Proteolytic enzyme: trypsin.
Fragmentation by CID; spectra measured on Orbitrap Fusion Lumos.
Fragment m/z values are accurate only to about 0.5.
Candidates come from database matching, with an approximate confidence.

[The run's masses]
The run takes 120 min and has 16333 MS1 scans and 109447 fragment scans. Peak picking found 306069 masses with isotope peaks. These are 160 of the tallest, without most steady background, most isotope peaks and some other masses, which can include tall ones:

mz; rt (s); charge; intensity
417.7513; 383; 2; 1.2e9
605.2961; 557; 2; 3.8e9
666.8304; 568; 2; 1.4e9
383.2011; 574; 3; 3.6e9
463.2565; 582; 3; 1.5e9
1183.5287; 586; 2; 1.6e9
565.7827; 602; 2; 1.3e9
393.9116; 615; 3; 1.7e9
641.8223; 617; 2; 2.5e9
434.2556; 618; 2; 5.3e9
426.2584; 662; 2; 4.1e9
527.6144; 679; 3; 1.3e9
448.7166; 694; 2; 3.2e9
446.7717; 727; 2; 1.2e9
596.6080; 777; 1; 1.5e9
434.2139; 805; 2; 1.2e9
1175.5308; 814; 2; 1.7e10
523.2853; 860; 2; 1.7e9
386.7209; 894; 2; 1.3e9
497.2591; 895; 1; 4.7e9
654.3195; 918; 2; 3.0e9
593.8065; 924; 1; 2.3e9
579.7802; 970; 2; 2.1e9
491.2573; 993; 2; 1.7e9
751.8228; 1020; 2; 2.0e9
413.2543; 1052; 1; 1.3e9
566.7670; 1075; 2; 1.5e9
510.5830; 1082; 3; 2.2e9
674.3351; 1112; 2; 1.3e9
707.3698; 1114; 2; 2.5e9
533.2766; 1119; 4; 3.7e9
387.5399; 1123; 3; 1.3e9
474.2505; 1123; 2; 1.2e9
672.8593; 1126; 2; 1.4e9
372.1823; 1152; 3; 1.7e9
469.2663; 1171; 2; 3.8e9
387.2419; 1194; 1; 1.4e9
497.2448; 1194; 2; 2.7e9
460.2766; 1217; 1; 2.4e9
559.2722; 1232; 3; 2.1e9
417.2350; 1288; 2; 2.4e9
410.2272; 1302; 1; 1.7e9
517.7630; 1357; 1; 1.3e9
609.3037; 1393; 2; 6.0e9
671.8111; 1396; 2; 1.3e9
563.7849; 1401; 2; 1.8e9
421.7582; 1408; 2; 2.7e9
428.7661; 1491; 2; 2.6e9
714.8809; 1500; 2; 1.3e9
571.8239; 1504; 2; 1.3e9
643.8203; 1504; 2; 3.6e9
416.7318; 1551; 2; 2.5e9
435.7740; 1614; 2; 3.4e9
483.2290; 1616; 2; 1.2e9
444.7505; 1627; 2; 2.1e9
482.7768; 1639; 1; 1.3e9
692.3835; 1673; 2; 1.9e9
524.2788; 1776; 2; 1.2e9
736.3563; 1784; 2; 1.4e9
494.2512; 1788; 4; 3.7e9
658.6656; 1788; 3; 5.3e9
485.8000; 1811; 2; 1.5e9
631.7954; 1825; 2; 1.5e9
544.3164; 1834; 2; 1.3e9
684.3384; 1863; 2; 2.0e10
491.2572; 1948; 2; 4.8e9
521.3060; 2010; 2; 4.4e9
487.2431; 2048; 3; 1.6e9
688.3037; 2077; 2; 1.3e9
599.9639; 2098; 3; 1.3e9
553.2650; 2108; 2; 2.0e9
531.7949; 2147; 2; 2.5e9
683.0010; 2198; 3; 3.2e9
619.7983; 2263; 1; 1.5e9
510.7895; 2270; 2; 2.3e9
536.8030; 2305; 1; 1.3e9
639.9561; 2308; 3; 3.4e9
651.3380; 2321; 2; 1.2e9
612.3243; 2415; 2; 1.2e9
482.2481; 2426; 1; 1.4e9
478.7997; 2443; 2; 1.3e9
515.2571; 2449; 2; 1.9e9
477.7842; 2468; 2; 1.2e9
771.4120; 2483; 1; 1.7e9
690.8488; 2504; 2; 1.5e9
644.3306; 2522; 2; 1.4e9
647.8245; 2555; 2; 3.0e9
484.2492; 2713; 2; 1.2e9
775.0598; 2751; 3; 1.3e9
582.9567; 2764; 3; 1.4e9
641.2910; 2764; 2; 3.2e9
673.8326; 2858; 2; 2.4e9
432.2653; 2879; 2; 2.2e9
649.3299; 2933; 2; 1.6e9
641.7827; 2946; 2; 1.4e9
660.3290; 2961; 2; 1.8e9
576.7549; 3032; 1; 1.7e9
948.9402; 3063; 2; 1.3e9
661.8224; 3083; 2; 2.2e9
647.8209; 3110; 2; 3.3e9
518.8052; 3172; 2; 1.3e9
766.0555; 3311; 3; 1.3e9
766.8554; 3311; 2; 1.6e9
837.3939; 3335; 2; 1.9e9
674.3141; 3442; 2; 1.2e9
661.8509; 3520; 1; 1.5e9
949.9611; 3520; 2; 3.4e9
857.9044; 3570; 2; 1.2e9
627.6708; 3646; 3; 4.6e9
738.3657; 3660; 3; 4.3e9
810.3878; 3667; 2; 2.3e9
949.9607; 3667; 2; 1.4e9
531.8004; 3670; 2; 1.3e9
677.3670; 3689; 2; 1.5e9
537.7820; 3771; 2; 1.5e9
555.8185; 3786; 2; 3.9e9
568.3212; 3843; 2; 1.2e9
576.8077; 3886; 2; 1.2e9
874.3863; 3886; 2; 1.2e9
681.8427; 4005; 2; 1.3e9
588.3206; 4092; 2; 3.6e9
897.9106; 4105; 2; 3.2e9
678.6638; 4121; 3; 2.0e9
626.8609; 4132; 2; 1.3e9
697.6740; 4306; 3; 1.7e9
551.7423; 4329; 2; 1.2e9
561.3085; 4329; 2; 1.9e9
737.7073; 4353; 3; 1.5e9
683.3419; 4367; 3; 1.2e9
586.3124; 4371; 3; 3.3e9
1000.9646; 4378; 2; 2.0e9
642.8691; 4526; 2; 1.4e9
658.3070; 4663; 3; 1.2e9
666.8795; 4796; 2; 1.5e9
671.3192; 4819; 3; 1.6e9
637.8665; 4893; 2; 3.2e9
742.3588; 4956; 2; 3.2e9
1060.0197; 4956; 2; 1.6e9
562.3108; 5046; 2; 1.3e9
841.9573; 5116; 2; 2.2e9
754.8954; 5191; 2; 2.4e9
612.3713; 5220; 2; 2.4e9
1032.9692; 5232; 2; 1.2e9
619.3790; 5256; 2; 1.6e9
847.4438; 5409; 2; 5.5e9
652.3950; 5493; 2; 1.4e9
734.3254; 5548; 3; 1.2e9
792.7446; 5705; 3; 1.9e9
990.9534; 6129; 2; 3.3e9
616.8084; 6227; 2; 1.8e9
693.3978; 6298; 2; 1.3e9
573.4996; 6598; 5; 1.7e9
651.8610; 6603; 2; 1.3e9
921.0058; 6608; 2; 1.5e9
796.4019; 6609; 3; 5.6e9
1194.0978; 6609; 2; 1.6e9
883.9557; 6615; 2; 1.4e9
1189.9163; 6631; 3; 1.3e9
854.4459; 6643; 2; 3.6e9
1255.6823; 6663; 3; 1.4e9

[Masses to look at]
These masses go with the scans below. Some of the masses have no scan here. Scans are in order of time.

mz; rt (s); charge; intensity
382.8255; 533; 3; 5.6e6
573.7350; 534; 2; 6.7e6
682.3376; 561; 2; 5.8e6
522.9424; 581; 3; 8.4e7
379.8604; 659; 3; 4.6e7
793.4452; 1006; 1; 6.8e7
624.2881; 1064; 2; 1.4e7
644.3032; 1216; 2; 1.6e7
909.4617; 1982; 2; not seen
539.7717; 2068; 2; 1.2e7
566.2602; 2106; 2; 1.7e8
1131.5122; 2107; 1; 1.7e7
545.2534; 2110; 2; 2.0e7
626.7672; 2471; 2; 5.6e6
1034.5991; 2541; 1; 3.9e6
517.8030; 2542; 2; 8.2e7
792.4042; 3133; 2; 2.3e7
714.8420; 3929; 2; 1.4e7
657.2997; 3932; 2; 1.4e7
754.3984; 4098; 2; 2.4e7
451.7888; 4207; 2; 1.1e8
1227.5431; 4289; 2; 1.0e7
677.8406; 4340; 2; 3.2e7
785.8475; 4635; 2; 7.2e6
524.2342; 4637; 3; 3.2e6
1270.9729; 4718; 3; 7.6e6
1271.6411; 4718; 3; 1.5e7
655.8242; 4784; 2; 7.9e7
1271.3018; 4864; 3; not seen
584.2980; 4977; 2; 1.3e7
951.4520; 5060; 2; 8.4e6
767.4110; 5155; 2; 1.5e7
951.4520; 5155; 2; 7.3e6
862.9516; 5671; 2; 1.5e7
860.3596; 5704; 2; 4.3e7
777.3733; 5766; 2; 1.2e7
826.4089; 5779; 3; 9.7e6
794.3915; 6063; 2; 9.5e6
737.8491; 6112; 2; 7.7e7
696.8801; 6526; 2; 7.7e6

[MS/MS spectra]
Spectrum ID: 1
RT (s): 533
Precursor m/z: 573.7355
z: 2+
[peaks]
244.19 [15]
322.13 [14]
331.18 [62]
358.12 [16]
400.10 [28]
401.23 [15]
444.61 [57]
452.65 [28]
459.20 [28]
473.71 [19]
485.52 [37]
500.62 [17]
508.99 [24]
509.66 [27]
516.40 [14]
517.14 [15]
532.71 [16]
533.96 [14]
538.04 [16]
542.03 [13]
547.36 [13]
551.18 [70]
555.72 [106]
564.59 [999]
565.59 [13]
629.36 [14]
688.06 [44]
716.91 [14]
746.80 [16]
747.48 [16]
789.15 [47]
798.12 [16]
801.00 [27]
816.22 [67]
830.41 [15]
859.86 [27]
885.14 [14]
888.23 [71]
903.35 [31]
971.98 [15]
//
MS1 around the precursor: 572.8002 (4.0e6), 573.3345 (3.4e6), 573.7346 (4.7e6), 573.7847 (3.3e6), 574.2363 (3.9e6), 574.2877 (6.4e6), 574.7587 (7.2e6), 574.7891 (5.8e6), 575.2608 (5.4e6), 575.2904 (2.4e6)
Annotation: [(459.20, "y3+"), (888.23, "y7+"), (444.61, "y7++"), (508.99, "y8++"), (688.06, "b6+"), (555.72, "b4-H2O+"), (564.59, "prec-H2O++")]
Suggested sequence: EESC(nem)GGHFR
Reliability: 99%
Next best: none in contention

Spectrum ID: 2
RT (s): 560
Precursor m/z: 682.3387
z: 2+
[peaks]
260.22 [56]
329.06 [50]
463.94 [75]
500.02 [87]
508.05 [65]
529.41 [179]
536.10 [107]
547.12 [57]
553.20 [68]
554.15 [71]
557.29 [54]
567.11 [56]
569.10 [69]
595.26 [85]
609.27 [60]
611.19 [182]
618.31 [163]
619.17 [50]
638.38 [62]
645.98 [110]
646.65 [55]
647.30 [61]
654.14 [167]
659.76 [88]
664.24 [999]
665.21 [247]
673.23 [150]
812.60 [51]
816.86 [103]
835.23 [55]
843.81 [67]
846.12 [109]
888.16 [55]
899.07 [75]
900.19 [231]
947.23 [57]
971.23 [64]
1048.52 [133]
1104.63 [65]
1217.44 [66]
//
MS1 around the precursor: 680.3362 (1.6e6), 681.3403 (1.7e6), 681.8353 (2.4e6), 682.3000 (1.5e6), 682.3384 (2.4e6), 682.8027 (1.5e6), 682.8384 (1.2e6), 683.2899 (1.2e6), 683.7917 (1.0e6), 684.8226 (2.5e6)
Annotation: [(260.22, "y2+"), (547.12, "y5+"), (618.31, "y6+"), (529.41, "y11++"), (611.19, "y12++"), (463.94, "b5+"), (619.17, "y6+ 13C")]
Suggested sequence: AAYSASGHAASELK selected as M+1
Reliability: 75%
Next best: EAGHSASGIYMIK (confidence 20%)

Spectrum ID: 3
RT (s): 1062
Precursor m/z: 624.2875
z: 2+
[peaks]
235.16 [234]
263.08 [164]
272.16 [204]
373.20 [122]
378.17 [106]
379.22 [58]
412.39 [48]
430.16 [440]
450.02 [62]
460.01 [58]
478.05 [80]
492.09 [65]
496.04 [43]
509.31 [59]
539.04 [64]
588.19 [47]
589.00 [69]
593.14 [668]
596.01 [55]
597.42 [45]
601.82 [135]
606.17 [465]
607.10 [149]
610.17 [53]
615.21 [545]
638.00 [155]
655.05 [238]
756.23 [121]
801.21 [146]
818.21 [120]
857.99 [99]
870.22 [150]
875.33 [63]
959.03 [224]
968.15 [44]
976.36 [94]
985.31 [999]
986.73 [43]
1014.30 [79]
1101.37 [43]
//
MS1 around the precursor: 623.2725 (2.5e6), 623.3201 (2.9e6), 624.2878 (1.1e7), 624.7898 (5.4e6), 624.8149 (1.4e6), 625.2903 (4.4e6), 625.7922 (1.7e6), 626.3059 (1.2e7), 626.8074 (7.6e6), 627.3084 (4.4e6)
Annotation: [(272.16, "y2+"), (373.20, "y3+"), (430.16, "y4+"), (593.14, "y5+"), (756.23, "y6+"), (870.22, "y7+"), (985.31, "y8+"), (263.08, "b2+"), (378.17, "b3+"), (492.09, "b4+"), (655.05, "b5+"), (818.21, "b6+"), (875.33, "b7+"), (976.36, "b8+"), (638.00, "b5-NH3+"), (801.21, "b6-NH3+"), (235.16, "a2+"), (615.21, "prec-H2O++")]
Suggested sequence: YVDNYYGTPR
Reliability: 99%
Next best: none in contention

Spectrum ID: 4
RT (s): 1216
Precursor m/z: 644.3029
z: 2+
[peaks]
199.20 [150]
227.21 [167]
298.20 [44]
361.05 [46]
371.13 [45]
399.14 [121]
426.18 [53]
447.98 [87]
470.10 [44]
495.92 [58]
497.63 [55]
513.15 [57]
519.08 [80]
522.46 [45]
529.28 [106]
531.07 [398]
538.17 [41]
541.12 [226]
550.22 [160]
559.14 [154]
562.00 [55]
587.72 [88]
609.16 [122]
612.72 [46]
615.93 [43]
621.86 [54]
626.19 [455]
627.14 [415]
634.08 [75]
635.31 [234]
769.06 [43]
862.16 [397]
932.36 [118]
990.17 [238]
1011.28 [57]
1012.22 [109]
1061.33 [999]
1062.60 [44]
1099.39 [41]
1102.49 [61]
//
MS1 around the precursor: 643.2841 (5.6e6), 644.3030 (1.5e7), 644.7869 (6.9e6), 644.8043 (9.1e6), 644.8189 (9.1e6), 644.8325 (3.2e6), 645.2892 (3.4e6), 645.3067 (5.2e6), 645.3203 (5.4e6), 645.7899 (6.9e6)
Annotation: [(361.05, "y3+"), (447.98, "y4+"), (519.08, "y5+"), (634.08, "y6+"), (862.16, "y7+"), (990.17, "y8+"), (1061.33, "y9+"), (531.07, "y9++"), (587.72, "y10++"), (227.21, "b2+"), (298.20, "b3+"), (426.18, "b4+"), (769.06, "b6+"), (199.20, "a2+"), (626.19, "a5+"), (635.31, "prec-H2O++")]
Suggested sequence: IIAQC(nem)DASGER
Reliability: 99%
Next best: none in contention

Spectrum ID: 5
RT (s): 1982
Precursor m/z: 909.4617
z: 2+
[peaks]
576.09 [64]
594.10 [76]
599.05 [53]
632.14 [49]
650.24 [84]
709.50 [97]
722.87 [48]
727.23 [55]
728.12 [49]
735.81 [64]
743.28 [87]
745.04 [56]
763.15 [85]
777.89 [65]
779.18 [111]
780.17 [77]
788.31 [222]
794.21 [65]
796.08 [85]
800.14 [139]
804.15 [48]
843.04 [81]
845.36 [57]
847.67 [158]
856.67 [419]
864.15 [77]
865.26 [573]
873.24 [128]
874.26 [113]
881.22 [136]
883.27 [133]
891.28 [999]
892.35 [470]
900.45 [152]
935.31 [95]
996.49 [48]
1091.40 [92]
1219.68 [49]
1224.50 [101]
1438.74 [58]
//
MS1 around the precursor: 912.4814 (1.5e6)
Annotation: [(599.05, "y5+"), (727.23, "y6+"), (883.27, "y8+"), (996.49, "y9+"), (1224.50, "y11+"), (788.31, "y14++"), (594.10, "b5+"), (935.31, "b8+"), (1091.40, "b10+"), (1219.68, "b11+"), (743.28, "b13++"), (856.67, "b15++"), (865.26, "y8-H2O+"), (576.09, "b5-H2O+"), (804.15, "b7-H2O+"), (794.21, "a7+"), (900.45, "prec-H2O++")]
Suggested sequence: LEHTINNLGVQHENLS
Reliability: 99%
Next best: none in contention

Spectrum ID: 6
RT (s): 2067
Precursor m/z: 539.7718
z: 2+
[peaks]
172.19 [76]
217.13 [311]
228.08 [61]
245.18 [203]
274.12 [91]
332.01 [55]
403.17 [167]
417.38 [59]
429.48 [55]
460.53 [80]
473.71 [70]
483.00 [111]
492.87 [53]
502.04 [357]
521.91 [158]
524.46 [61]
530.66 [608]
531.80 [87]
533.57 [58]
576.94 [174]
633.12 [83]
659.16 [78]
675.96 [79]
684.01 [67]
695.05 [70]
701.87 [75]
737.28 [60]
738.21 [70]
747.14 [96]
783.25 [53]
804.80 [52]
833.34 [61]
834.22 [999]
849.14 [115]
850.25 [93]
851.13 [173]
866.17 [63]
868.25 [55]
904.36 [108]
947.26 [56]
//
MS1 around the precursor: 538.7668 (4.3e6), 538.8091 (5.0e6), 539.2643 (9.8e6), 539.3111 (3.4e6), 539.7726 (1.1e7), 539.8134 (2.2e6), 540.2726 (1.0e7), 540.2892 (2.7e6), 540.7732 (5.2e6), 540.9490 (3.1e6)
Annotation: [(274.12, "y2+"), (403.17, "y3+"), (502.04, "y4+"), (633.12, "y5+"), (747.14, "y6+"), (834.22, "y7+"), (947.26, "y8+"), (245.18, "b2+"), (332.01, "b3+"), (576.94, "b5+"), (675.96, "b6+"), (904.36, "b8+"), (659.16, "b6-NH3+"), (217.13, "a2+"), (530.66, "prec-H2O++")]
Suggested sequence: MISNMVEVR
Reliability: 99%
Next best: none in contention

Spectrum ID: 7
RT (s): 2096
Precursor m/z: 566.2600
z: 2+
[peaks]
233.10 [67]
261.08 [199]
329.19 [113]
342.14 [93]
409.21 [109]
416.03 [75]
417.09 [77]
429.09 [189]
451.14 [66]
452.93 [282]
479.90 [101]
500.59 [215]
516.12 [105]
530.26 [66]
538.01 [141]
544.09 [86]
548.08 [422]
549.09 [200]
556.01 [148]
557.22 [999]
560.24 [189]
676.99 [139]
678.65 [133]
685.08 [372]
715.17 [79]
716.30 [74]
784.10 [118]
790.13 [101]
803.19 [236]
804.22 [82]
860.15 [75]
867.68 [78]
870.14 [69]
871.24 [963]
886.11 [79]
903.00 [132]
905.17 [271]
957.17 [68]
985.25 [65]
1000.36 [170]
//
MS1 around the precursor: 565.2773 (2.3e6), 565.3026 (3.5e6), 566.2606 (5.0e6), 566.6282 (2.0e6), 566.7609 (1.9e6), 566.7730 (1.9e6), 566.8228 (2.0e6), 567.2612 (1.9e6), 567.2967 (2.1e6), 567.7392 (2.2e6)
Annotation: [(409.21, "y3+"), (556.01, "y4+"), (685.08, "y5+"), (784.10, "y6+"), (871.24, "y7+"), (1000.36, "y8+"), (500.59, "y8++"), (261.08, "b2+"), (886.11, "b7+"), (957.17, "b8+"), (429.09, "b4-H2O+"), (233.10, "a2+"), (548.08, "a5+"), (557.22, "prec-H2O++")]
Suggested sequence: MESVEFYAR
Reliability: 99%
Next best: none in contention

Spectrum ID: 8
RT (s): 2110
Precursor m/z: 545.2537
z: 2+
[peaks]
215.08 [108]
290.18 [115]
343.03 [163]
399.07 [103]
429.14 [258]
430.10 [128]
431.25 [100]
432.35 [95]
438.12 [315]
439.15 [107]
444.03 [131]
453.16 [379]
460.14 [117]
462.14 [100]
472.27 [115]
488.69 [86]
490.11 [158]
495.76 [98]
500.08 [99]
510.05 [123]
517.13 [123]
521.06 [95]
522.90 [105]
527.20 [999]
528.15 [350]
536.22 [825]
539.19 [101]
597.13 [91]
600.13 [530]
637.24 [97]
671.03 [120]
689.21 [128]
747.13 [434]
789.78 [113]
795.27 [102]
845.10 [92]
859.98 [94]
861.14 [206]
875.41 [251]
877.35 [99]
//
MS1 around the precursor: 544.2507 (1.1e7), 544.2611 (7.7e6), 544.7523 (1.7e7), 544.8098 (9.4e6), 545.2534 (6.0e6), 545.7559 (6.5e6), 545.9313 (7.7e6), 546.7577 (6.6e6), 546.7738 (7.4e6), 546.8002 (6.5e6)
Annotation: [(290.18, "y2+"), (453.16, "y3+"), (600.13, "y4+"), (747.13, "y5+"), (875.41, "y6+"), (438.12, "y6++"), (495.76, "y7++"), (215.08, "b2+"), (343.03, "b3+"), (490.11, "b4+"), (637.24, "b5+"), (472.27, "b4-H2O+"), (536.22, "prec-H2O++")]
Suggested sequence: VDQFFYDR
Reliability: 99%
Next best: none in contention

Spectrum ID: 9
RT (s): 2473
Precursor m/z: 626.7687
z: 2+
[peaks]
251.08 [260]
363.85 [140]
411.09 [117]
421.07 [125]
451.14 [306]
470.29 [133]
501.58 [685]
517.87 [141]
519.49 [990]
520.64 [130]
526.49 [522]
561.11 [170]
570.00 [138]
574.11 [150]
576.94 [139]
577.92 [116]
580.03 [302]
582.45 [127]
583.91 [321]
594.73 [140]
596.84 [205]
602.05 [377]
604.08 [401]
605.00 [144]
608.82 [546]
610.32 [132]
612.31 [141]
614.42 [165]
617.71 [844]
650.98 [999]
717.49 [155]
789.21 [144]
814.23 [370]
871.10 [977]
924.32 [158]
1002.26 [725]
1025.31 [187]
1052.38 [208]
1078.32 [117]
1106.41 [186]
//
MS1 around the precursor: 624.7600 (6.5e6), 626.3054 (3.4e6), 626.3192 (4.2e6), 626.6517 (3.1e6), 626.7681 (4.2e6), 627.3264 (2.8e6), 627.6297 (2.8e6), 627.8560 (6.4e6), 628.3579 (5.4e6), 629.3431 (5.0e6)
Annotation: [(451.14, "y3+"), (580.03, "y4+"), (650.98, "y5+"), (814.23, "y6+"), (871.10, "y7+"), (1002.26, "y8+"), (501.58, "y8++"), (251.08, "b2+"), (602.05, "b5+"), (1078.32, "b9+"), (363.85, "b3-H2O+"), (421.07, "b4-H2O+"), (411.09, "a4+"), (574.11, "a5+"), (617.71, "prec-H2O++")]
Suggested sequence: YSMGYAEFER
Reliability: 99%
Next best: none in contention

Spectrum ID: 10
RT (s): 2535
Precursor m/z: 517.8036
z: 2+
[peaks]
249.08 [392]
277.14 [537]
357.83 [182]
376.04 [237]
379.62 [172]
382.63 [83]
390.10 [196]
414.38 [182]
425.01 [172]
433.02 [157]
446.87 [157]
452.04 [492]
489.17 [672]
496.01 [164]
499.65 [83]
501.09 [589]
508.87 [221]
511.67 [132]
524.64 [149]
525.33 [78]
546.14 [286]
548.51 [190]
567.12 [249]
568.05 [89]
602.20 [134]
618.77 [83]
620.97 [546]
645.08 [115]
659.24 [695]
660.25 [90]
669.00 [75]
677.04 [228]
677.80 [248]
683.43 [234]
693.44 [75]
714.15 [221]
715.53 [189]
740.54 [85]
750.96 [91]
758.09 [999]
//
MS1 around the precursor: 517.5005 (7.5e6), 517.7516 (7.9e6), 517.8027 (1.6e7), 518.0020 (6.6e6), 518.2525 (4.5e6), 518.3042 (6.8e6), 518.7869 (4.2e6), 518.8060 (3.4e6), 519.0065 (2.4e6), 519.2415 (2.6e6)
Annotation: [(390.10, "y3+"), (489.17, "y4+"), (602.20, "y5+"), (659.24, "y6+"), (379.62, "y7++"), (277.14, "b2+"), (376.04, "b3+"), (433.02, "b4+"), (546.14, "b5+"), (249.08, "a2+"), (508.87, "prec-H2O++"), (660.25, "y6+ 13C")]
Suggested sequence: YLVGIVTNR
Reliability: 99%
Next best: none in contention

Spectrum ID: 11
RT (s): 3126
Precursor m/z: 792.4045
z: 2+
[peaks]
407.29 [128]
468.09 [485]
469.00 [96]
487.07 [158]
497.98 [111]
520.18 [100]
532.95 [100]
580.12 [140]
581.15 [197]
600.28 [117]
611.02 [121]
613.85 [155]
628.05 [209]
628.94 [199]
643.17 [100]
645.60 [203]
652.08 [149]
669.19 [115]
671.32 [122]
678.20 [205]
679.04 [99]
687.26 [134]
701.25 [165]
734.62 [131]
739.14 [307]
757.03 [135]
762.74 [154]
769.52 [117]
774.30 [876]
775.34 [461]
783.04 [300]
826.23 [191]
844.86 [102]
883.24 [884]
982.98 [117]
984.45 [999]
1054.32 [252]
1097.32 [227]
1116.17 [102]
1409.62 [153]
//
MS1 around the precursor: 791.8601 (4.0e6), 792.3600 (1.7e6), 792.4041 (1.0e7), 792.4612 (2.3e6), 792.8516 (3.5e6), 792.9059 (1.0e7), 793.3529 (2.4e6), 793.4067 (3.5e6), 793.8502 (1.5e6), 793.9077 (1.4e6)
Annotation: [(468.09, "y4+"), (581.15, "y5+"), (652.08, "y6+"), (739.14, "y7+"), (826.23, "y8+"), (883.24, "y9+"), (984.45, "y10+"), (1097.32, "y11+"), (613.85, "y12++"), (678.20, "y13++"), (734.62, "y14++"), (487.07, "b4+"), (600.28, "b5+"), (701.25, "b6+"), (1116.17, "b11+"), (1409.62, "b14+"), (783.04, "prec-H2O++")]
Suggested sequence: DLEELTGSSAIGHVR
Reliability: 99%
Next best: none in contention

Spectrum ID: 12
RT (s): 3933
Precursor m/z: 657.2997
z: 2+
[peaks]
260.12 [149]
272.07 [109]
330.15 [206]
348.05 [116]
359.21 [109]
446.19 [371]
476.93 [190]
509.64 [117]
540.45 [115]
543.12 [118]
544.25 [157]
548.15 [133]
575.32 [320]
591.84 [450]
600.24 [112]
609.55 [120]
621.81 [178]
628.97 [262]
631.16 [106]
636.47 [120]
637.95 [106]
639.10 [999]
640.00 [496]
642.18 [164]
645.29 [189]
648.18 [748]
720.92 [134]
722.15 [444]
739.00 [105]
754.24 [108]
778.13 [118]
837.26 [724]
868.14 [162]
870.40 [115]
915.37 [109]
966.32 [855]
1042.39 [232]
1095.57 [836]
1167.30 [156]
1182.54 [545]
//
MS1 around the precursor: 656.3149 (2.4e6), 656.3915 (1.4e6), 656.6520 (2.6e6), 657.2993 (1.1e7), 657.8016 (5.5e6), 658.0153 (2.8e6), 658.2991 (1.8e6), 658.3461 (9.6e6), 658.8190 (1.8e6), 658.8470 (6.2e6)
Annotation: [(260.12, "y2+"), (359.21, "y3+"), (446.19, "y4+"), (575.32, "y5+"), (722.15, "y6+"), (837.26, "y7+"), (966.32, "y8+"), (1095.57, "y9+"), (548.15, "y9++"), (1182.54, "y10+"), (348.05, "b3+"), (476.93, "b4+"), (739.00, "b6+"), (868.14, "b7+"), (1167.30, "b10+"), (330.15, "b3-H2O+"), (591.84, "y10++ or b5+"), (648.18, "prec-H2O++")]
Suggested sequence: MSEEDFESVLK
Reliability: 99%
Next best: none in contention

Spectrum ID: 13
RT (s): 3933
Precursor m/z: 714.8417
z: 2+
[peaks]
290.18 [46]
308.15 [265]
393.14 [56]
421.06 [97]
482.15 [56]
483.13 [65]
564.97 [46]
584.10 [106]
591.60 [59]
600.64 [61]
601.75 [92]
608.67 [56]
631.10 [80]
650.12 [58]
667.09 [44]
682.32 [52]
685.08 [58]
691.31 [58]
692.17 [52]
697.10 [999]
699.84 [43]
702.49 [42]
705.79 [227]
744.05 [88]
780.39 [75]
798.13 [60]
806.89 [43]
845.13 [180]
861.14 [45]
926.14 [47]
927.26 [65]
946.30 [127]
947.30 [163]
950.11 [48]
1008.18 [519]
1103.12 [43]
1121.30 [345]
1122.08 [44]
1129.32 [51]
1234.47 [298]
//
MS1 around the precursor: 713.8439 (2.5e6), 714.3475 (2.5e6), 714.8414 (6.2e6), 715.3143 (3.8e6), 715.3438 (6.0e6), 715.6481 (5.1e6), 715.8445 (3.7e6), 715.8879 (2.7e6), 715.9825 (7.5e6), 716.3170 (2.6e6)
Annotation: [(631.10, "y3+"), (744.05, "y4+"), (845.13, "y5+"), (1008.18, "y6+"), (1121.30, "y7+"), (1234.47, "y8+"), (308.15, "b3+"), (421.06, "b4+"), (584.10, "b5+"), (685.08, "b6+"), (798.13, "b7+"), (667.09, "b6-H2O+"), (780.39, "b7-H2O+"), (393.14, "a4+"), (705.79, "prec-H2O++")]
Suggested sequence: GHLLYTLC(nem)C(nem)R
Reliability: 50%
Next best: GHLIYTLC(nem)C(nem)R (confidence 50%)

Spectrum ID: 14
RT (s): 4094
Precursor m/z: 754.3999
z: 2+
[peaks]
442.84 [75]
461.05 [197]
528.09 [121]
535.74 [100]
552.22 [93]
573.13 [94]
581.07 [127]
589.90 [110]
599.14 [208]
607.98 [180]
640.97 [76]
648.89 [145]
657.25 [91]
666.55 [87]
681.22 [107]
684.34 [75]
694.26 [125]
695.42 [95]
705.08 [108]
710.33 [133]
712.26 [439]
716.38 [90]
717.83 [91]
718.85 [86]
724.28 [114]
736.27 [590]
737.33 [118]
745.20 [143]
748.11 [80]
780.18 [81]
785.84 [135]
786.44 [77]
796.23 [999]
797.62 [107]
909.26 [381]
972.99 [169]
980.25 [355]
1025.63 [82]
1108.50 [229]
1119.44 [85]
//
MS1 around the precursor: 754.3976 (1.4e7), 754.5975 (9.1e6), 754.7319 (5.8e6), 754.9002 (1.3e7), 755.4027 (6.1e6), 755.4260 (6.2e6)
Annotation: [(552.22, "y5+"), (796.23, "y7+"), (909.26, "y8+"), (980.25, "y9+"), (1108.50, "y10+"), (528.09, "b6+"), (599.14, "b7+"), (712.26, "b8+"), (1119.44, "b11+"), (681.22, "y6-H2O+"), (581.07, "b7-H2O+"), (694.26, "b8-H2O+"), (684.34, "a8+"), (745.20, "prec-H2O++")]
Suggested sequence: AGISAQALPFYAGNK
Reliability: 99%
Next best: none in contention

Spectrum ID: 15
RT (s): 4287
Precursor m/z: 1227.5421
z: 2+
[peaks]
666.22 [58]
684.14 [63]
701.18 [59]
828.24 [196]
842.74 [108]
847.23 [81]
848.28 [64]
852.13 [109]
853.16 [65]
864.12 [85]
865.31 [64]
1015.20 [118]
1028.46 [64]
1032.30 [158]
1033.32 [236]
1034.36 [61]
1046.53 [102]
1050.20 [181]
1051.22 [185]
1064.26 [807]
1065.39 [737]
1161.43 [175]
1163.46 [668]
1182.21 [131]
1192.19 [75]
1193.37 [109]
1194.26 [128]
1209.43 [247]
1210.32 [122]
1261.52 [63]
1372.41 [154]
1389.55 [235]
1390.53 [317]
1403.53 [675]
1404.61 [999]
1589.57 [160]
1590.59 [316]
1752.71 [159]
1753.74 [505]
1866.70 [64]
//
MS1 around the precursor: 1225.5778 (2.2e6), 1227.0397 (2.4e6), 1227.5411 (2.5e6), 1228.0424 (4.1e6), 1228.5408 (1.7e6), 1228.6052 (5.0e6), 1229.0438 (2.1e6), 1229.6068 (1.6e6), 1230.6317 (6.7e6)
Annotation: [(852.13, "y7+"), (1064.26, "y9+"), (1193.37, "y10+"), (1403.53, "y12+"), (1589.57, "y14+"), (1752.71, "y15+"), (1163.46, "y20++"), (701.18, "b7+"), (864.12, "b8+"), (1050.20, "b10+"), (1389.55, "b13+"), (684.14, "b7-NH3+"), (847.23, "b8-NH3+"), (1032.30, "b10-H2O+"), (1033.32, "b10-NH3+"), (1372.41, "b13-NH3+"), (853.16, "y7+ 13C"), (1034.36, "b10-NH3+ 13C")]
Suggested sequence: AGDNETIYGEPLEPDSADEFQR selected as M+1
Reliability: 65%
Next best: AGDN(deam)ETIYGEPLEPDSADEFQR (confidence 20%)

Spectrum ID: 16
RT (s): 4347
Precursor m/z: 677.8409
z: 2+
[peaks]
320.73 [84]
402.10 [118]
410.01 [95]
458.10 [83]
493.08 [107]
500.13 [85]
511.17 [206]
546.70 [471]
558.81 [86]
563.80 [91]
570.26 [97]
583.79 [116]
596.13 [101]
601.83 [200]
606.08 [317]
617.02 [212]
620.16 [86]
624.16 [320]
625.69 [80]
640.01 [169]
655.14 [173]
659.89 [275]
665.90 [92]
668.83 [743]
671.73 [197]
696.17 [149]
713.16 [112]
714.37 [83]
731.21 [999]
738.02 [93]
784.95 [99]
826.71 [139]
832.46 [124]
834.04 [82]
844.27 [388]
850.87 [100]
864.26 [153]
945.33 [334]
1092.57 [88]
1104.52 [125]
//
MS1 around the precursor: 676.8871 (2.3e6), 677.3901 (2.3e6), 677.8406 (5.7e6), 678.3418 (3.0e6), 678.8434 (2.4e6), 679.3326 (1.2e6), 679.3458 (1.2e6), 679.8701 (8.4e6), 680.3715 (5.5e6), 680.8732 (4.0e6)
Annotation: [(402.10, "y4+"), (731.21, "y7+"), (844.27, "y8+"), (945.33, "y9+"), (1092.57, "y10+"), (546.70, "y10++"), (410.01, "b3+"), (511.17, "b4+"), (624.16, "b5+"), (493.08, "b4-H2O+"), (606.08, "b5-H2O+"), (596.13, "a5+"), (668.83, "prec-H2O++")]
Suggested sequence: FDFTINTNGGLR
Reliability: 99%
Next best: none in contention

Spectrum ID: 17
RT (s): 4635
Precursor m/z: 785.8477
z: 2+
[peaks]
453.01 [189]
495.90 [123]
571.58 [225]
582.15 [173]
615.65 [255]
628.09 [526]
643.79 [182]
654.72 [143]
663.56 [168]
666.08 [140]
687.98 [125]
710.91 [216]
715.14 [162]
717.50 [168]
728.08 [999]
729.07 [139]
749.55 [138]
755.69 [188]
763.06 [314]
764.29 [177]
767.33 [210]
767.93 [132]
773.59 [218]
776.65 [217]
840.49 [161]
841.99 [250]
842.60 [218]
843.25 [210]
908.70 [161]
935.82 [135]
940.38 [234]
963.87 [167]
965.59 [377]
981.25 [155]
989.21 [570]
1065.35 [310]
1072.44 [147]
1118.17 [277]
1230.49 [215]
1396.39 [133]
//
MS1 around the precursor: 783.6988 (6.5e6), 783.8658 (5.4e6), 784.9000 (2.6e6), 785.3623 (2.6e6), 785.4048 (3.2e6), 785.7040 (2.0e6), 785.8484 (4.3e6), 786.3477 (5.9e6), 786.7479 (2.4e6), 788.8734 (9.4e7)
Annotation: [(728.08, "y6+"), (841.99, "y7+"), (989.21, "y8+"), (1118.17, "y9+"), (628.09, "y10++"), (453.01, "b4+"), (582.15, "b5+"), (843.25, "b7+"), (940.38, "b8+"), (1396.39, "b12+"), (776.65, "prec-H2O++")]
Suggested sequence: DSLHEFNPMMGHR
Reliability: 99%
Next best: none in contention

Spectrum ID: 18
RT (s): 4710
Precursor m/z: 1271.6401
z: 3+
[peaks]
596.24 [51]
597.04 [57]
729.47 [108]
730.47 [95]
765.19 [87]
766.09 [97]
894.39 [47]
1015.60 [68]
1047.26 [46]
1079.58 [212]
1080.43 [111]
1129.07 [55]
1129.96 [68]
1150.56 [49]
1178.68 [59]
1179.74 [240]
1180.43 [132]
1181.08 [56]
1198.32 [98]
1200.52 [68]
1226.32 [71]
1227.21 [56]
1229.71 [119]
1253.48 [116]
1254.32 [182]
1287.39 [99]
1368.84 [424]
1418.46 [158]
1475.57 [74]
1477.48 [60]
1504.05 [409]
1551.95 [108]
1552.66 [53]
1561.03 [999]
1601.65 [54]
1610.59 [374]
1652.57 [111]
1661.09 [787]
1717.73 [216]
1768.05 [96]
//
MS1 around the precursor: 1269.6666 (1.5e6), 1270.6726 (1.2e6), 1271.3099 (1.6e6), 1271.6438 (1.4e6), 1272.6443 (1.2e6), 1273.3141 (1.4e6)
Annotation: [(596.24, "y21+++"), (1015.60, "y23++"), (1129.96, "y25++"), (1180.43, "y26++"), (1229.71, "y27++"), (1287.39, "y28++"), (1368.84, "y29++"), (1418.46, "y30++"), (1475.57, "y31++"), (1504.05, "y32++"), (1561.03, "y33++"), (1610.59, "y34++"), (1661.09, "y35++"), (1717.73, "y36++"), (1768.05, "y37++"), (1226.32, "b24++"), (1551.95, "y33-H2O++")]
Suggested sequence: NYTITVNGNVYDVTVEEN(deam)GAGAAPAARPAAAAAPAQAPK selected as M+1
Reliability: 70%
Next best: NYTITVNGNVYDVTVEENGAGAAPAARPAAAAAPAQ(deam)APK selected as M+1 (confidence 15%)

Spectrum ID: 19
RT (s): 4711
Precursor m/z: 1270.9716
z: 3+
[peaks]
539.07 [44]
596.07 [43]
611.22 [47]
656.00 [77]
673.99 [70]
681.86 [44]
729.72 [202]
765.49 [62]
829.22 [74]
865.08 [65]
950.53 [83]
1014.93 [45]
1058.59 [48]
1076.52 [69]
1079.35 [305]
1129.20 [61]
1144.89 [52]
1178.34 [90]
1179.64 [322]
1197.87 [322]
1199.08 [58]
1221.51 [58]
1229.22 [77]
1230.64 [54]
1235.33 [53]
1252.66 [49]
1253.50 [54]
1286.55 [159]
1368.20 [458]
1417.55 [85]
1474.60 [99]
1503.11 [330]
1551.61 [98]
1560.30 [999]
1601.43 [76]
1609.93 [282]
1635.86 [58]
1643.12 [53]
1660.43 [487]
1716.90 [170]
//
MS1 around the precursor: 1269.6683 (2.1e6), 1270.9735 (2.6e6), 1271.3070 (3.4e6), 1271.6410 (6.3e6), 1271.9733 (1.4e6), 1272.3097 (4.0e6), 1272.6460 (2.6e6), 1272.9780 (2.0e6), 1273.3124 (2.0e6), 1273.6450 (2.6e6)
Annotation: [(611.22, "y6+"), (729.72, "y16++"), (765.49, "y17++"), (865.08, "y20++"), (596.07, "y21+++"), (950.53, "y22++"), (1014.93, "y23++"), (1079.35, "y24++"), (1129.20, "y25++"), (1179.64, "y26++"), (1229.22, "y27++"), (1286.55, "y28++"), (1368.20, "y29++"), (1417.55, "y30++"), (1474.60, "y31++"), (1503.11, "y32++"), (1560.30, "y33++"), (1609.93, "y34++"), (1660.43, "y35++"), (1716.90, "y36++"), (1076.52, "b10+"), (1058.59, "b10-H2O+"), (1221.51, "b11-H2O+"), (1635.86, "b15-H2O+"), (1551.61, "y33-H2O++ or y33-NH3++")]
Suggested sequence: NYTITVNGNVYDVTVEENGAGAAPAARPAAAAAPAQAPK
Reliability: 99%
Next best: none in contention

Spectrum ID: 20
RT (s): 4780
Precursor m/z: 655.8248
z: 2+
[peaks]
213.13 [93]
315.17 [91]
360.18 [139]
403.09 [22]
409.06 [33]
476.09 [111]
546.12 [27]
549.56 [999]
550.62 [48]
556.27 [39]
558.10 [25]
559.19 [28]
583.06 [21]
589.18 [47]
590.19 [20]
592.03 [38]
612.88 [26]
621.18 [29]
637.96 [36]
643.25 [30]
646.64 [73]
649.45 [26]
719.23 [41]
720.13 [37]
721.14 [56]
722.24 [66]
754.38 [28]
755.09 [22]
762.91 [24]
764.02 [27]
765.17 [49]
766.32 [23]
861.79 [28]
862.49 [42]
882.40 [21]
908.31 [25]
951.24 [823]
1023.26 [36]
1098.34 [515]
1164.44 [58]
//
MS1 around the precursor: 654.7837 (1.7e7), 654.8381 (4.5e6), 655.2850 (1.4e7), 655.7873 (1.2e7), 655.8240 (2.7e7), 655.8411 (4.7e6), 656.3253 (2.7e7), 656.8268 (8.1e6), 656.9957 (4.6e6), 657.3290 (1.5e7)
Annotation: [(951.24, "y8+"), (476.09, "y8++"), (1098.34, "y9+"), (549.56, "y9++"), (213.13, "b2+"), (360.18, "b3+"), (643.25, "b5+"), (1164.44, "b10+")]
Suggested sequence: IVFPWGDEYGK
Reliability: 70%
Next best: none in contention

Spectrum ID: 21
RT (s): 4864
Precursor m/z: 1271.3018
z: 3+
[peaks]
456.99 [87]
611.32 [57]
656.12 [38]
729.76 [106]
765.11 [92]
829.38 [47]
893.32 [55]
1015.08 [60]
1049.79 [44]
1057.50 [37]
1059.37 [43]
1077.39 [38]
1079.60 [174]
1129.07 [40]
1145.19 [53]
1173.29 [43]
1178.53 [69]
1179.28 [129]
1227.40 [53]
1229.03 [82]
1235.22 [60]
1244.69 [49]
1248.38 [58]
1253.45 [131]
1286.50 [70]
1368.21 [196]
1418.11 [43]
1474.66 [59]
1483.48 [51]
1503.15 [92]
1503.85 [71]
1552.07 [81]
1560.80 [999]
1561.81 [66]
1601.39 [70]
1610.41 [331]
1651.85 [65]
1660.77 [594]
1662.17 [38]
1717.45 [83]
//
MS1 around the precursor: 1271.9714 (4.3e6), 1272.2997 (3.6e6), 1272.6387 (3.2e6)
Relative to scan 19, this peptide measures about 0.99 Da heavier. Shared peaks include scan 19's y25++, y27++, y29++, y31++, y32++, y33++, y34++ and y35++.
Annotation: [(611.32, "y6+"), (729.76, "y16++"), (829.38, "y19++"), (1015.08, "y23++"), (1079.60, "y24++"), (1129.07, "y25++"), (1229.03, "y27++"), (1368.21, "y29++"), (1418.11, "y30++"), (1474.66, "y31++"), (1503.15, "y32++"), (1560.80, "y33++"), (1610.41, "y34++"), (1660.77, "y35++"), (1717.45, "y36++"), (1179.28, "y37+++"), (1077.39, "b10+"), (1651.85, "y35-H2O++"), (1059.37, "b10-H2O+"), (1552.07, "y33-H2O++ or y33-NH3++")]
Suggested sequence: NYTITVN(deam)GNVYDVTVEENGAGAAPAARPAAAAAPAQAPK
Reliability: 85%
Next best: NYTITVNGN(deam)VYDVTVEENGAGAAPAARPAAAAAPAQAPK (confidence 10%)

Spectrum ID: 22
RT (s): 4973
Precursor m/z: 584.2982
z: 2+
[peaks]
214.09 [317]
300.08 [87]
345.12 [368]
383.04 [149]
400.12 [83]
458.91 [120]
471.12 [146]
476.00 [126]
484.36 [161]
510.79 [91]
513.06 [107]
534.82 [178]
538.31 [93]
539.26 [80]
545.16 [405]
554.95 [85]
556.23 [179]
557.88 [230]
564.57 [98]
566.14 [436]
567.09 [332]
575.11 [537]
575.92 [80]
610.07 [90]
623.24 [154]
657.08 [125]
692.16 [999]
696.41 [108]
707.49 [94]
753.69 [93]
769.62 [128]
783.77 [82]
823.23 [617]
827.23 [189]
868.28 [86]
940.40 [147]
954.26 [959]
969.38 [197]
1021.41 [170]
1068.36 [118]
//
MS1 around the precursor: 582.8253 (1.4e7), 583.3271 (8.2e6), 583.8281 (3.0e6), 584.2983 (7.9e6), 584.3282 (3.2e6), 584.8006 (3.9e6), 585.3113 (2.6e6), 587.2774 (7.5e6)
Annotation: [(545.16, "y5+"), (692.16, "y6+"), (823.23, "y7+"), (954.26, "y8+"), (1068.36, "y9+"), (534.82, "y9++"), (214.09, "b2+"), (345.12, "b3+"), (476.00, "b4+"), (623.24, "b5+"), (1021.41, "b9+"), (471.12, "y4-NH3+"), (458.91, "b4-NH3+"), (575.11, "prec-H2O++")]
Suggested sequence: VNMMFGDIIK
Reliability: 99%
Next best: none in contention

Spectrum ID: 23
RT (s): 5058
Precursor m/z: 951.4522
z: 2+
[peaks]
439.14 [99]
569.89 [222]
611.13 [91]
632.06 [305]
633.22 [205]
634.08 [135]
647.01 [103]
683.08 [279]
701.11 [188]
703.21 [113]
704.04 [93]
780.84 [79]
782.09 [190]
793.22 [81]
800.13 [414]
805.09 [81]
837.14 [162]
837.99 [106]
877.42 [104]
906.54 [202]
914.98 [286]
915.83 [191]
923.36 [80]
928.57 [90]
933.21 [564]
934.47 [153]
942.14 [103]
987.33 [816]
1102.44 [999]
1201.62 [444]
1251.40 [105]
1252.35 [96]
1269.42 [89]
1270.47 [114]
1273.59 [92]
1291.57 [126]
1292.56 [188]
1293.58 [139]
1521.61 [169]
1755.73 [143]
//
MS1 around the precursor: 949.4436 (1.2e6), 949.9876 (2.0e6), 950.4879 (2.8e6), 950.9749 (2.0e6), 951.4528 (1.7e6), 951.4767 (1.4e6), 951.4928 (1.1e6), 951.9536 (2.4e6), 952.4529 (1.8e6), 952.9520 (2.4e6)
Annotation: [(647.01, "y6+"), (987.33, "y9+"), (1102.44, "y10+"), (1201.62, "y11+"), (837.14, "y14++"), (701.11, "b5+"), (800.13, "b6+"), (1755.73, "b15+"), (439.14, "b3-H2O+"), (569.89, "b4-H2O+"), (683.08, "b5-H2O+"), (782.09, "b6-H2O+"), (942.14, "prec-H2O++")]
Suggested sequence: EVC(nem)MLVDPENATIQSK
Reliability: 90%
Next best: none in contention

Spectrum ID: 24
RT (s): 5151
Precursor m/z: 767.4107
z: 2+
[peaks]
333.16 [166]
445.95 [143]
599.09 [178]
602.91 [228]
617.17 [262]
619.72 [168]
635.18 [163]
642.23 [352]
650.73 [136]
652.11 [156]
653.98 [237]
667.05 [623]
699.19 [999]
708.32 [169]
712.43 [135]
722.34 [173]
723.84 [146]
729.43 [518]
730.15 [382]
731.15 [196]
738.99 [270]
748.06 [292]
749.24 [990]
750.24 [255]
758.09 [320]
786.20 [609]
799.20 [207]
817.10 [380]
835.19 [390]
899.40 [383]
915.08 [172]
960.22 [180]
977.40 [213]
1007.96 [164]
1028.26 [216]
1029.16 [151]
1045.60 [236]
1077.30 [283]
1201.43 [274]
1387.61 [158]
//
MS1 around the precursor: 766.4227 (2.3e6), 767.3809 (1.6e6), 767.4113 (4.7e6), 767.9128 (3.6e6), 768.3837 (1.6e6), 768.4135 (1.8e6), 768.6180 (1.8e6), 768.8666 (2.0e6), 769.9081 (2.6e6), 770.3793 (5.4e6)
Annotation: [(333.16, "y3+"), (445.95, "y4+"), (642.23, "y6+"), (699.19, "y7+"), (786.20, "y8+"), (899.40, "y9+"), (1028.26, "y10+"), (667.05, "y13++"), (723.84, "y14++"), (635.18, "b6+"), (748.06, "b7+"), (835.19, "b8+"), (1201.43, "b12+"), (1387.61, "b14+"), (617.17, "b6-H2O+"), (730.15, "b7-H2O+"), (758.09, "prec-H2O++"), (731.15, "b7-H2O+ 13C"), (1029.16, "y10+ 13C")]
Suggested sequence: SLFGTELSGPVIGEK
Reliability: 99%
Next best: none in contention

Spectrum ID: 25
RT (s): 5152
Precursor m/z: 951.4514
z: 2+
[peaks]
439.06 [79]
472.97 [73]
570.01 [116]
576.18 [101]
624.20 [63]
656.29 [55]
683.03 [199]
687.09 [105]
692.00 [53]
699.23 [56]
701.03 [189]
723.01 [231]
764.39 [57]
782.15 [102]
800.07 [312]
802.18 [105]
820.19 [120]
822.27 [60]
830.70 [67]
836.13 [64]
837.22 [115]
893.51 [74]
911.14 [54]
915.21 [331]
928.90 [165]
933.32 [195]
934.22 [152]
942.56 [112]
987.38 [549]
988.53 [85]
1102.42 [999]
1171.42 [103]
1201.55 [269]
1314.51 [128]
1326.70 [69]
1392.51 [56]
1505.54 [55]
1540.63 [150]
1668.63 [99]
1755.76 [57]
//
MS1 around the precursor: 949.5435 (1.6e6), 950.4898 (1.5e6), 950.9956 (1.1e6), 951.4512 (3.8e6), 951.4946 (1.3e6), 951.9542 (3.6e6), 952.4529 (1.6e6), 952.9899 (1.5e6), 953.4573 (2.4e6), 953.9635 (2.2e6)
Same precursor as scan 23, but 2 min later. Shared peaks include that scan's b5+, b6+, y9+, y10+, y11+ and y14++.
Annotation: [(576.18, "y5+"), (987.38, "y9+"), (1102.42, "y10+"), (1201.55, "y11+"), (1314.51, "y12+"), (837.22, "y14++"), (701.03, "b5+"), (800.07, "b6+"), (915.21, "b7+"), (1540.63, "b13+"), (1668.63, "b14+"), (439.06, "b3-H2O+"), (570.01, "b4-H2O+"), (683.03, "b5-H2O+"), (782.15, "b6-H2O+"), (942.56, "prec-H2O++"), (988.53, "y9+ 13C")]
Suggested sequence: EVC(nem)MLVDPENATIQSK
Reliability: 99%
Next best: none in contention

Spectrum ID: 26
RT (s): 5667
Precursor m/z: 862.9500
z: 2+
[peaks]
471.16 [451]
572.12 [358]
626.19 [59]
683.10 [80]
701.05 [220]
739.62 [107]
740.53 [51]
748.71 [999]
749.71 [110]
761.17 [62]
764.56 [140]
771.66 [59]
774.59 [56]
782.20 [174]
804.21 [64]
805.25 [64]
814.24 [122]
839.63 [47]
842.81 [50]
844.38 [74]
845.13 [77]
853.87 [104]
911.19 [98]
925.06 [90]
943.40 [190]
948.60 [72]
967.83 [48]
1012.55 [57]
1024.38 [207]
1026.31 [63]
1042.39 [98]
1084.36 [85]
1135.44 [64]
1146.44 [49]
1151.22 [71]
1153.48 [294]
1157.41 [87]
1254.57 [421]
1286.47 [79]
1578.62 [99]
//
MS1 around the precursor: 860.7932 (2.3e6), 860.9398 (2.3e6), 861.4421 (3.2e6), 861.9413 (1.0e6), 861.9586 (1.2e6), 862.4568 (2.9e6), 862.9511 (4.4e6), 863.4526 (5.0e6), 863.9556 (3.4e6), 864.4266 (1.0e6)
Annotation: [(471.16, "y4+"), (572.12, "y5+"), (701.05, "y6+"), (814.24, "y7+"), (943.40, "y8+"), (1042.39, "y9+"), (1157.41, "y10+"), (1286.47, "y11+"), (748.71, "y13++"), (805.25, "y14++"), (683.10, "b6+"), (782.20, "b7+"), (911.19, "b8+"), (1024.38, "b9+"), (1153.48, "b10+"), (1254.57, "b11+"), (1578.62, "b14+"), (739.62, "y13-H2O++"), (1135.44, "b10-H2O+"), (853.87, "prec-H2O++")]
Suggested sequence: DLPLEDVEIETPVQK
Reliability: 99%
Next best: none in contention

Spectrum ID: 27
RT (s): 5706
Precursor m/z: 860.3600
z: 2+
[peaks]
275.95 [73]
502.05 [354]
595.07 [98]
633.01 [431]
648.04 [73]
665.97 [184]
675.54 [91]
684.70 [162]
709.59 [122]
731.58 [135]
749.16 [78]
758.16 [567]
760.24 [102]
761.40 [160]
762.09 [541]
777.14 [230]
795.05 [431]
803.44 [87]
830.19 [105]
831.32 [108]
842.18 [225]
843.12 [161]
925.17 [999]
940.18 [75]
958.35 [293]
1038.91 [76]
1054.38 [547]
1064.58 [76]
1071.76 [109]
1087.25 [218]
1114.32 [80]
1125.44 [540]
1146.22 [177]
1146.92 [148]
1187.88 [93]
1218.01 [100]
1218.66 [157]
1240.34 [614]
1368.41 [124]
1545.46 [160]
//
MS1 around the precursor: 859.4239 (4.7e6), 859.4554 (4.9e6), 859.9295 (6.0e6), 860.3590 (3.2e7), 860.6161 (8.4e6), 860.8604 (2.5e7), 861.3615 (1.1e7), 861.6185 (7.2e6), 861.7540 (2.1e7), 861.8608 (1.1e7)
Annotation: [(502.05, "y3+"), (633.01, "y4+"), (762.09, "y5+"), (925.17, "y6+"), (1054.38, "y7+"), (1125.44, "y8+"), (1240.34, "y9+"), (1368.41, "y10+"), (684.70, "y10++"), (758.16, "y11++"), (595.07, "b5+"), (665.97, "b6+"), (795.05, "b7+"), (958.35, "b8+"), (1087.25, "b9+"), (1545.46, "b12+"), (749.16, "y11-H2O++"), (648.04, "b6-H2O+"), (777.14, "b7-H2O+"), (940.18, "b8-H2O+")]
Suggested sequence: GFFQDAEYEMC(nem)VR
Reliability: 99%
Next best: none in contention

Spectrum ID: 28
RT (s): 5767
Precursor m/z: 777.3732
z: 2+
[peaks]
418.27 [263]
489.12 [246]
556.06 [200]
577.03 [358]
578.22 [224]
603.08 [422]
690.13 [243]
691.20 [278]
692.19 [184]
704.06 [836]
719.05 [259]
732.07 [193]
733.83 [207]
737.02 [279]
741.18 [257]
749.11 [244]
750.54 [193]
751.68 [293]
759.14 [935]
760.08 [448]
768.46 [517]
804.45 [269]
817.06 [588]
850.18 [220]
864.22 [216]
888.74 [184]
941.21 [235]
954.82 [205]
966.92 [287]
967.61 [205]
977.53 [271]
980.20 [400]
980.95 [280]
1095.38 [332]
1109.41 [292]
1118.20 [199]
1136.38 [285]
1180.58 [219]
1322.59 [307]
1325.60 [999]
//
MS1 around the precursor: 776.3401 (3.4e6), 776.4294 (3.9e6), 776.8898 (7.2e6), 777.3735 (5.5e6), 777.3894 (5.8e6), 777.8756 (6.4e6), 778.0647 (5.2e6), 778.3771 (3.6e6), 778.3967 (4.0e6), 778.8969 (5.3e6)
Annotation: [(418.27, "y3+"), (489.12, "y4+"), (603.08, "y5+"), (704.06, "y6+"), (817.06, "y7+"), (980.20, "y8+"), (1109.41, "y9+"), (1180.58, "y10+"), (737.02, "b6+"), (850.18, "b7+"), (1136.38, "b10+"), (1322.59, "b11+"), (556.06, "b5-H2O+"), (719.05, "b6-H2O+"), (768.46, "prec-H2O++")]
Suggested sequence: EMLAEYITNAWGR
Reliability: 99%
Next best: none in contention

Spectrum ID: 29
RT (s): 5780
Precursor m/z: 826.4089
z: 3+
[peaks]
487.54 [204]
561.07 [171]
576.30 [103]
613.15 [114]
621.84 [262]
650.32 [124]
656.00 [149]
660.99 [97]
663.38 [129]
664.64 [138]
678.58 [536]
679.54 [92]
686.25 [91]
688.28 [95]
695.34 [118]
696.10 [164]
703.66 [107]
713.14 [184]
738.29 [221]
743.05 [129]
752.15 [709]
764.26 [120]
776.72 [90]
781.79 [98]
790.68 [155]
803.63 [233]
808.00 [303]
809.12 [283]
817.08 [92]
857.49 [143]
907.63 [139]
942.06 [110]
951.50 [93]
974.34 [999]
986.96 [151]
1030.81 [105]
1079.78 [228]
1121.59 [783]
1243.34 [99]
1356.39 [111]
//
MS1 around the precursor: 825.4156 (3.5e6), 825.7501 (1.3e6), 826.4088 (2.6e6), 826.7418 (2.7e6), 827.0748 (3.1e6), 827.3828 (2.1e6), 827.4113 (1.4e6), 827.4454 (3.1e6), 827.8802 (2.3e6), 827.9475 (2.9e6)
Annotation: [(576.30, "y6+"), (663.38, "y7+"), (764.26, "y8+"), (974.34, "y10+"), (1121.59, "y11+"), (703.66, "y14++"), (713.14, "b7+"), (1243.34, "b13+"), (1356.39, "b14+"), (678.58, "b14++"), (857.49, "b17++"), (951.50, "b19++"), (986.96, "b20++"), (1030.81, "b21++"), (613.15, "b13-H2O++"), (752.15, "b15++ or b8-H2O+")]
Suggested sequence: GINHGYAGMVAGDIFPLTSASVGDK
Reliability: 90%
Next best: none in contention

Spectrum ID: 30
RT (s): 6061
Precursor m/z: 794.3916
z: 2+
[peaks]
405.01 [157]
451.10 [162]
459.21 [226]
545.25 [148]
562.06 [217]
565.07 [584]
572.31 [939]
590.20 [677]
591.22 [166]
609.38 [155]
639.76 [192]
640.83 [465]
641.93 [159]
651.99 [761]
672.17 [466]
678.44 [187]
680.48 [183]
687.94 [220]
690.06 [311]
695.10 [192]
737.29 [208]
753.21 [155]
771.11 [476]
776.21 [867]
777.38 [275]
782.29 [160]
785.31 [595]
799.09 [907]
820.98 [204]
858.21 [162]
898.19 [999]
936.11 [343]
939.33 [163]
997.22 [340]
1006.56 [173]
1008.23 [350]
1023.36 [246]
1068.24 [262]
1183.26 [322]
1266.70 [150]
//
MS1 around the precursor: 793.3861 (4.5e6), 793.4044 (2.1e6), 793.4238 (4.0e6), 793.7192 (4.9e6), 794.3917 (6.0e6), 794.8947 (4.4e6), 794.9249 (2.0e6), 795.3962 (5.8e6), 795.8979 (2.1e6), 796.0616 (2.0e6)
Annotation: [(451.10, "y3+"), (565.07, "y4+"), (651.99, "y5+"), (799.09, "y6+"), (898.19, "y7+"), (997.22, "y8+"), (1068.24, "y9+"), (1183.26, "y10+"), (405.01, "b4+"), (690.06, "b7+"), (936.11, "b9+"), (1023.36, "b10+"), (771.11, "b8-H2O+"), (785.31, "prec-H2O++")]
Suggested sequence: SFAVDAVVFSNEFR
Reliability: 99%
Next best: none in contention

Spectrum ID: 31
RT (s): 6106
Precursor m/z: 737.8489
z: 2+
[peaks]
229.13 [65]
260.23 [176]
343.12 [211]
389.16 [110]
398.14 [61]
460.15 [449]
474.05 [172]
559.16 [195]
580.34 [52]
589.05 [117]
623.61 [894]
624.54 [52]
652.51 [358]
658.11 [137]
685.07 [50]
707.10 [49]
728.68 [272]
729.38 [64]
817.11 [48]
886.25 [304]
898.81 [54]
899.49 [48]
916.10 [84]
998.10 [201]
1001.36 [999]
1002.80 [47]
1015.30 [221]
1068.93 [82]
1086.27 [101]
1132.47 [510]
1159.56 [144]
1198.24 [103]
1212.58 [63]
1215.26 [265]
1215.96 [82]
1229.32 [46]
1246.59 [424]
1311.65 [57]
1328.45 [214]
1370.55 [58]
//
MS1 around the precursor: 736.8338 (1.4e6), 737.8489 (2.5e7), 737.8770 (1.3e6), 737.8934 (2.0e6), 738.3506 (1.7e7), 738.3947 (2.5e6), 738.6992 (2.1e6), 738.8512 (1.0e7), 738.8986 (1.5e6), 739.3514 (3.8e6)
Annotation: [(260.23, "y2+"), (389.16, "y3+"), (460.15, "y4+"), (559.16, "y5+"), (658.11, "y6+"), (886.25, "y7+"), (1001.36, "y8+"), (1132.47, "y9+"), (1246.59, "y10+"), (623.61, "y10++"), (229.13, "b2+"), (343.12, "b3+"), (474.05, "b4+"), (589.05, "b5+"), (817.11, "b6+"), (916.10, "b7+"), (1015.30, "b8+"), (1086.27, "b9+"), (1215.26, "b10+"), (1328.45, "b11+"), (1229.32, "y10-NH3+"), (998.10, "b8-NH3+"), (1198.24, "b10-NH3+"), (1311.65, "b11-NH3+"), (728.68, "prec-H2O++")]
Suggested sequence: DLNMDC(nem)VVAEIK
Reliability: 99%
Next best: none in contention

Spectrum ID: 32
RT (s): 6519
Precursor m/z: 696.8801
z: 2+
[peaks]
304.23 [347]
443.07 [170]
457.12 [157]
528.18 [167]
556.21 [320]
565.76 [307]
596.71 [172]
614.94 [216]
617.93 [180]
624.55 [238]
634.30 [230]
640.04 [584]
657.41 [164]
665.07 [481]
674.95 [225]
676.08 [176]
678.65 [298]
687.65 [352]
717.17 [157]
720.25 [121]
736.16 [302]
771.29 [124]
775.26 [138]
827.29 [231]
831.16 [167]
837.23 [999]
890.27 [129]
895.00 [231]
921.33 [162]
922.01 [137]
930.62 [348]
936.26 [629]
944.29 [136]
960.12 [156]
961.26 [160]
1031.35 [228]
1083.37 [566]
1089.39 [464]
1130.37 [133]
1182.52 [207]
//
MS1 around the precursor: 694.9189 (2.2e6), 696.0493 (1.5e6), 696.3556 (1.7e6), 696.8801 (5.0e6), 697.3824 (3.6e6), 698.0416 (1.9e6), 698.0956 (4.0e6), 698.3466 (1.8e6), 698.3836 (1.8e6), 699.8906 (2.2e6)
Annotation: [(665.07, "y5+"), (736.16, "y6+"), (837.23, "y7+"), (936.26, "y8+"), (1083.37, "y9+"), (1182.52, "y10+"), (640.04, "y11++"), (457.12, "b4+"), (556.21, "b5+"), (827.29, "b8+"), (1089.39, "b10+"), (528.18, "a5+"), (687.65, "prec-H2O++")]
Suggested sequence: LPVFVTAVFDER
Reliability: 99%
Next best: none in contention

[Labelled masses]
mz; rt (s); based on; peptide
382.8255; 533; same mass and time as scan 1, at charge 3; EESC(nem)GGHFR
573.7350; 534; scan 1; EESC(nem)GGHFR
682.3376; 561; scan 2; AAYSASGHAASELK selected as M+1 (uncertain)
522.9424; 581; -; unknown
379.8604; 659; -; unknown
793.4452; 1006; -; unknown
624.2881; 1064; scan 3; YVDNYYGTPR
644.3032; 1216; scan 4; IIAQC(nem)DASGER
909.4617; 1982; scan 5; LEHTINNLGVQHENLS
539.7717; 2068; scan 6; MISNMVEVR
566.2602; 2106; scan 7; MESVEFYAR
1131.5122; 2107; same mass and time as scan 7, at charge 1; MESVEFYAR
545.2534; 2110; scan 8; VDQFFYDR
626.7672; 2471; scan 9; YSMGYAEFER
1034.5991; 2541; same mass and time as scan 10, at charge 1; YLVGIVTNR
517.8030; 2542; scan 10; YLVGIVTNR
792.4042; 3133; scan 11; DLEELTGSSAIGHVR
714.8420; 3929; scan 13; GHLLYTLC(nem)C(nem)R (I or L uncertain)
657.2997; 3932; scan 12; MSEEDFESVLK
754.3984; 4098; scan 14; AGISAQALPFYAGNK
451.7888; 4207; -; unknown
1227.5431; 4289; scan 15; AGDNETIYGEPLEPDSADEFQR selected as M+1 (uncertain)
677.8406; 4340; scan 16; FDFTINTNGGLR
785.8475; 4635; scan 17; DSLHEFNPMMGHR
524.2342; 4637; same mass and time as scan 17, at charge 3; DSLHEFNPMMGHR
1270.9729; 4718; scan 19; NYTITVNGNVYDVTVEENGAGAAPAARPAAAAAPAQAPK
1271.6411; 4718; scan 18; NYTITVNGNVYDVTVEEN(deam)GAGAAPAARPAAAAAPAQAPK selected as M+1 (uncertain)
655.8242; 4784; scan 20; IVFPWGDEYGK (uncertain)
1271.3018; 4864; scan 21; NYTITVN(deam)GNVYDVTVEENGAGAAPAARPAAAAAPAQAPK (site uncertain)
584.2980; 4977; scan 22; VNMMFGDIIK
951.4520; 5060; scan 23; EVC(nem)MLVDPENATIQSK
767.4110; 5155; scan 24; SLFGTELSGPVIGEK
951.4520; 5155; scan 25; EVC(nem)MLVDPENATIQSK
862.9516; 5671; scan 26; DLPLEDVEIETPVQK
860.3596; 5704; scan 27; GFFQDAEYEMC(nem)VR
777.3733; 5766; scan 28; EMLAEYITNAWGR
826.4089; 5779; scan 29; GINHGYAGMVAGDIFPLTSASVGDK
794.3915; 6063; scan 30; SFAVDAVVFSNEFR
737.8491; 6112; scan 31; DLNMDC(nem)VVAEIK
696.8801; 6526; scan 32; LPVFVTAVFDER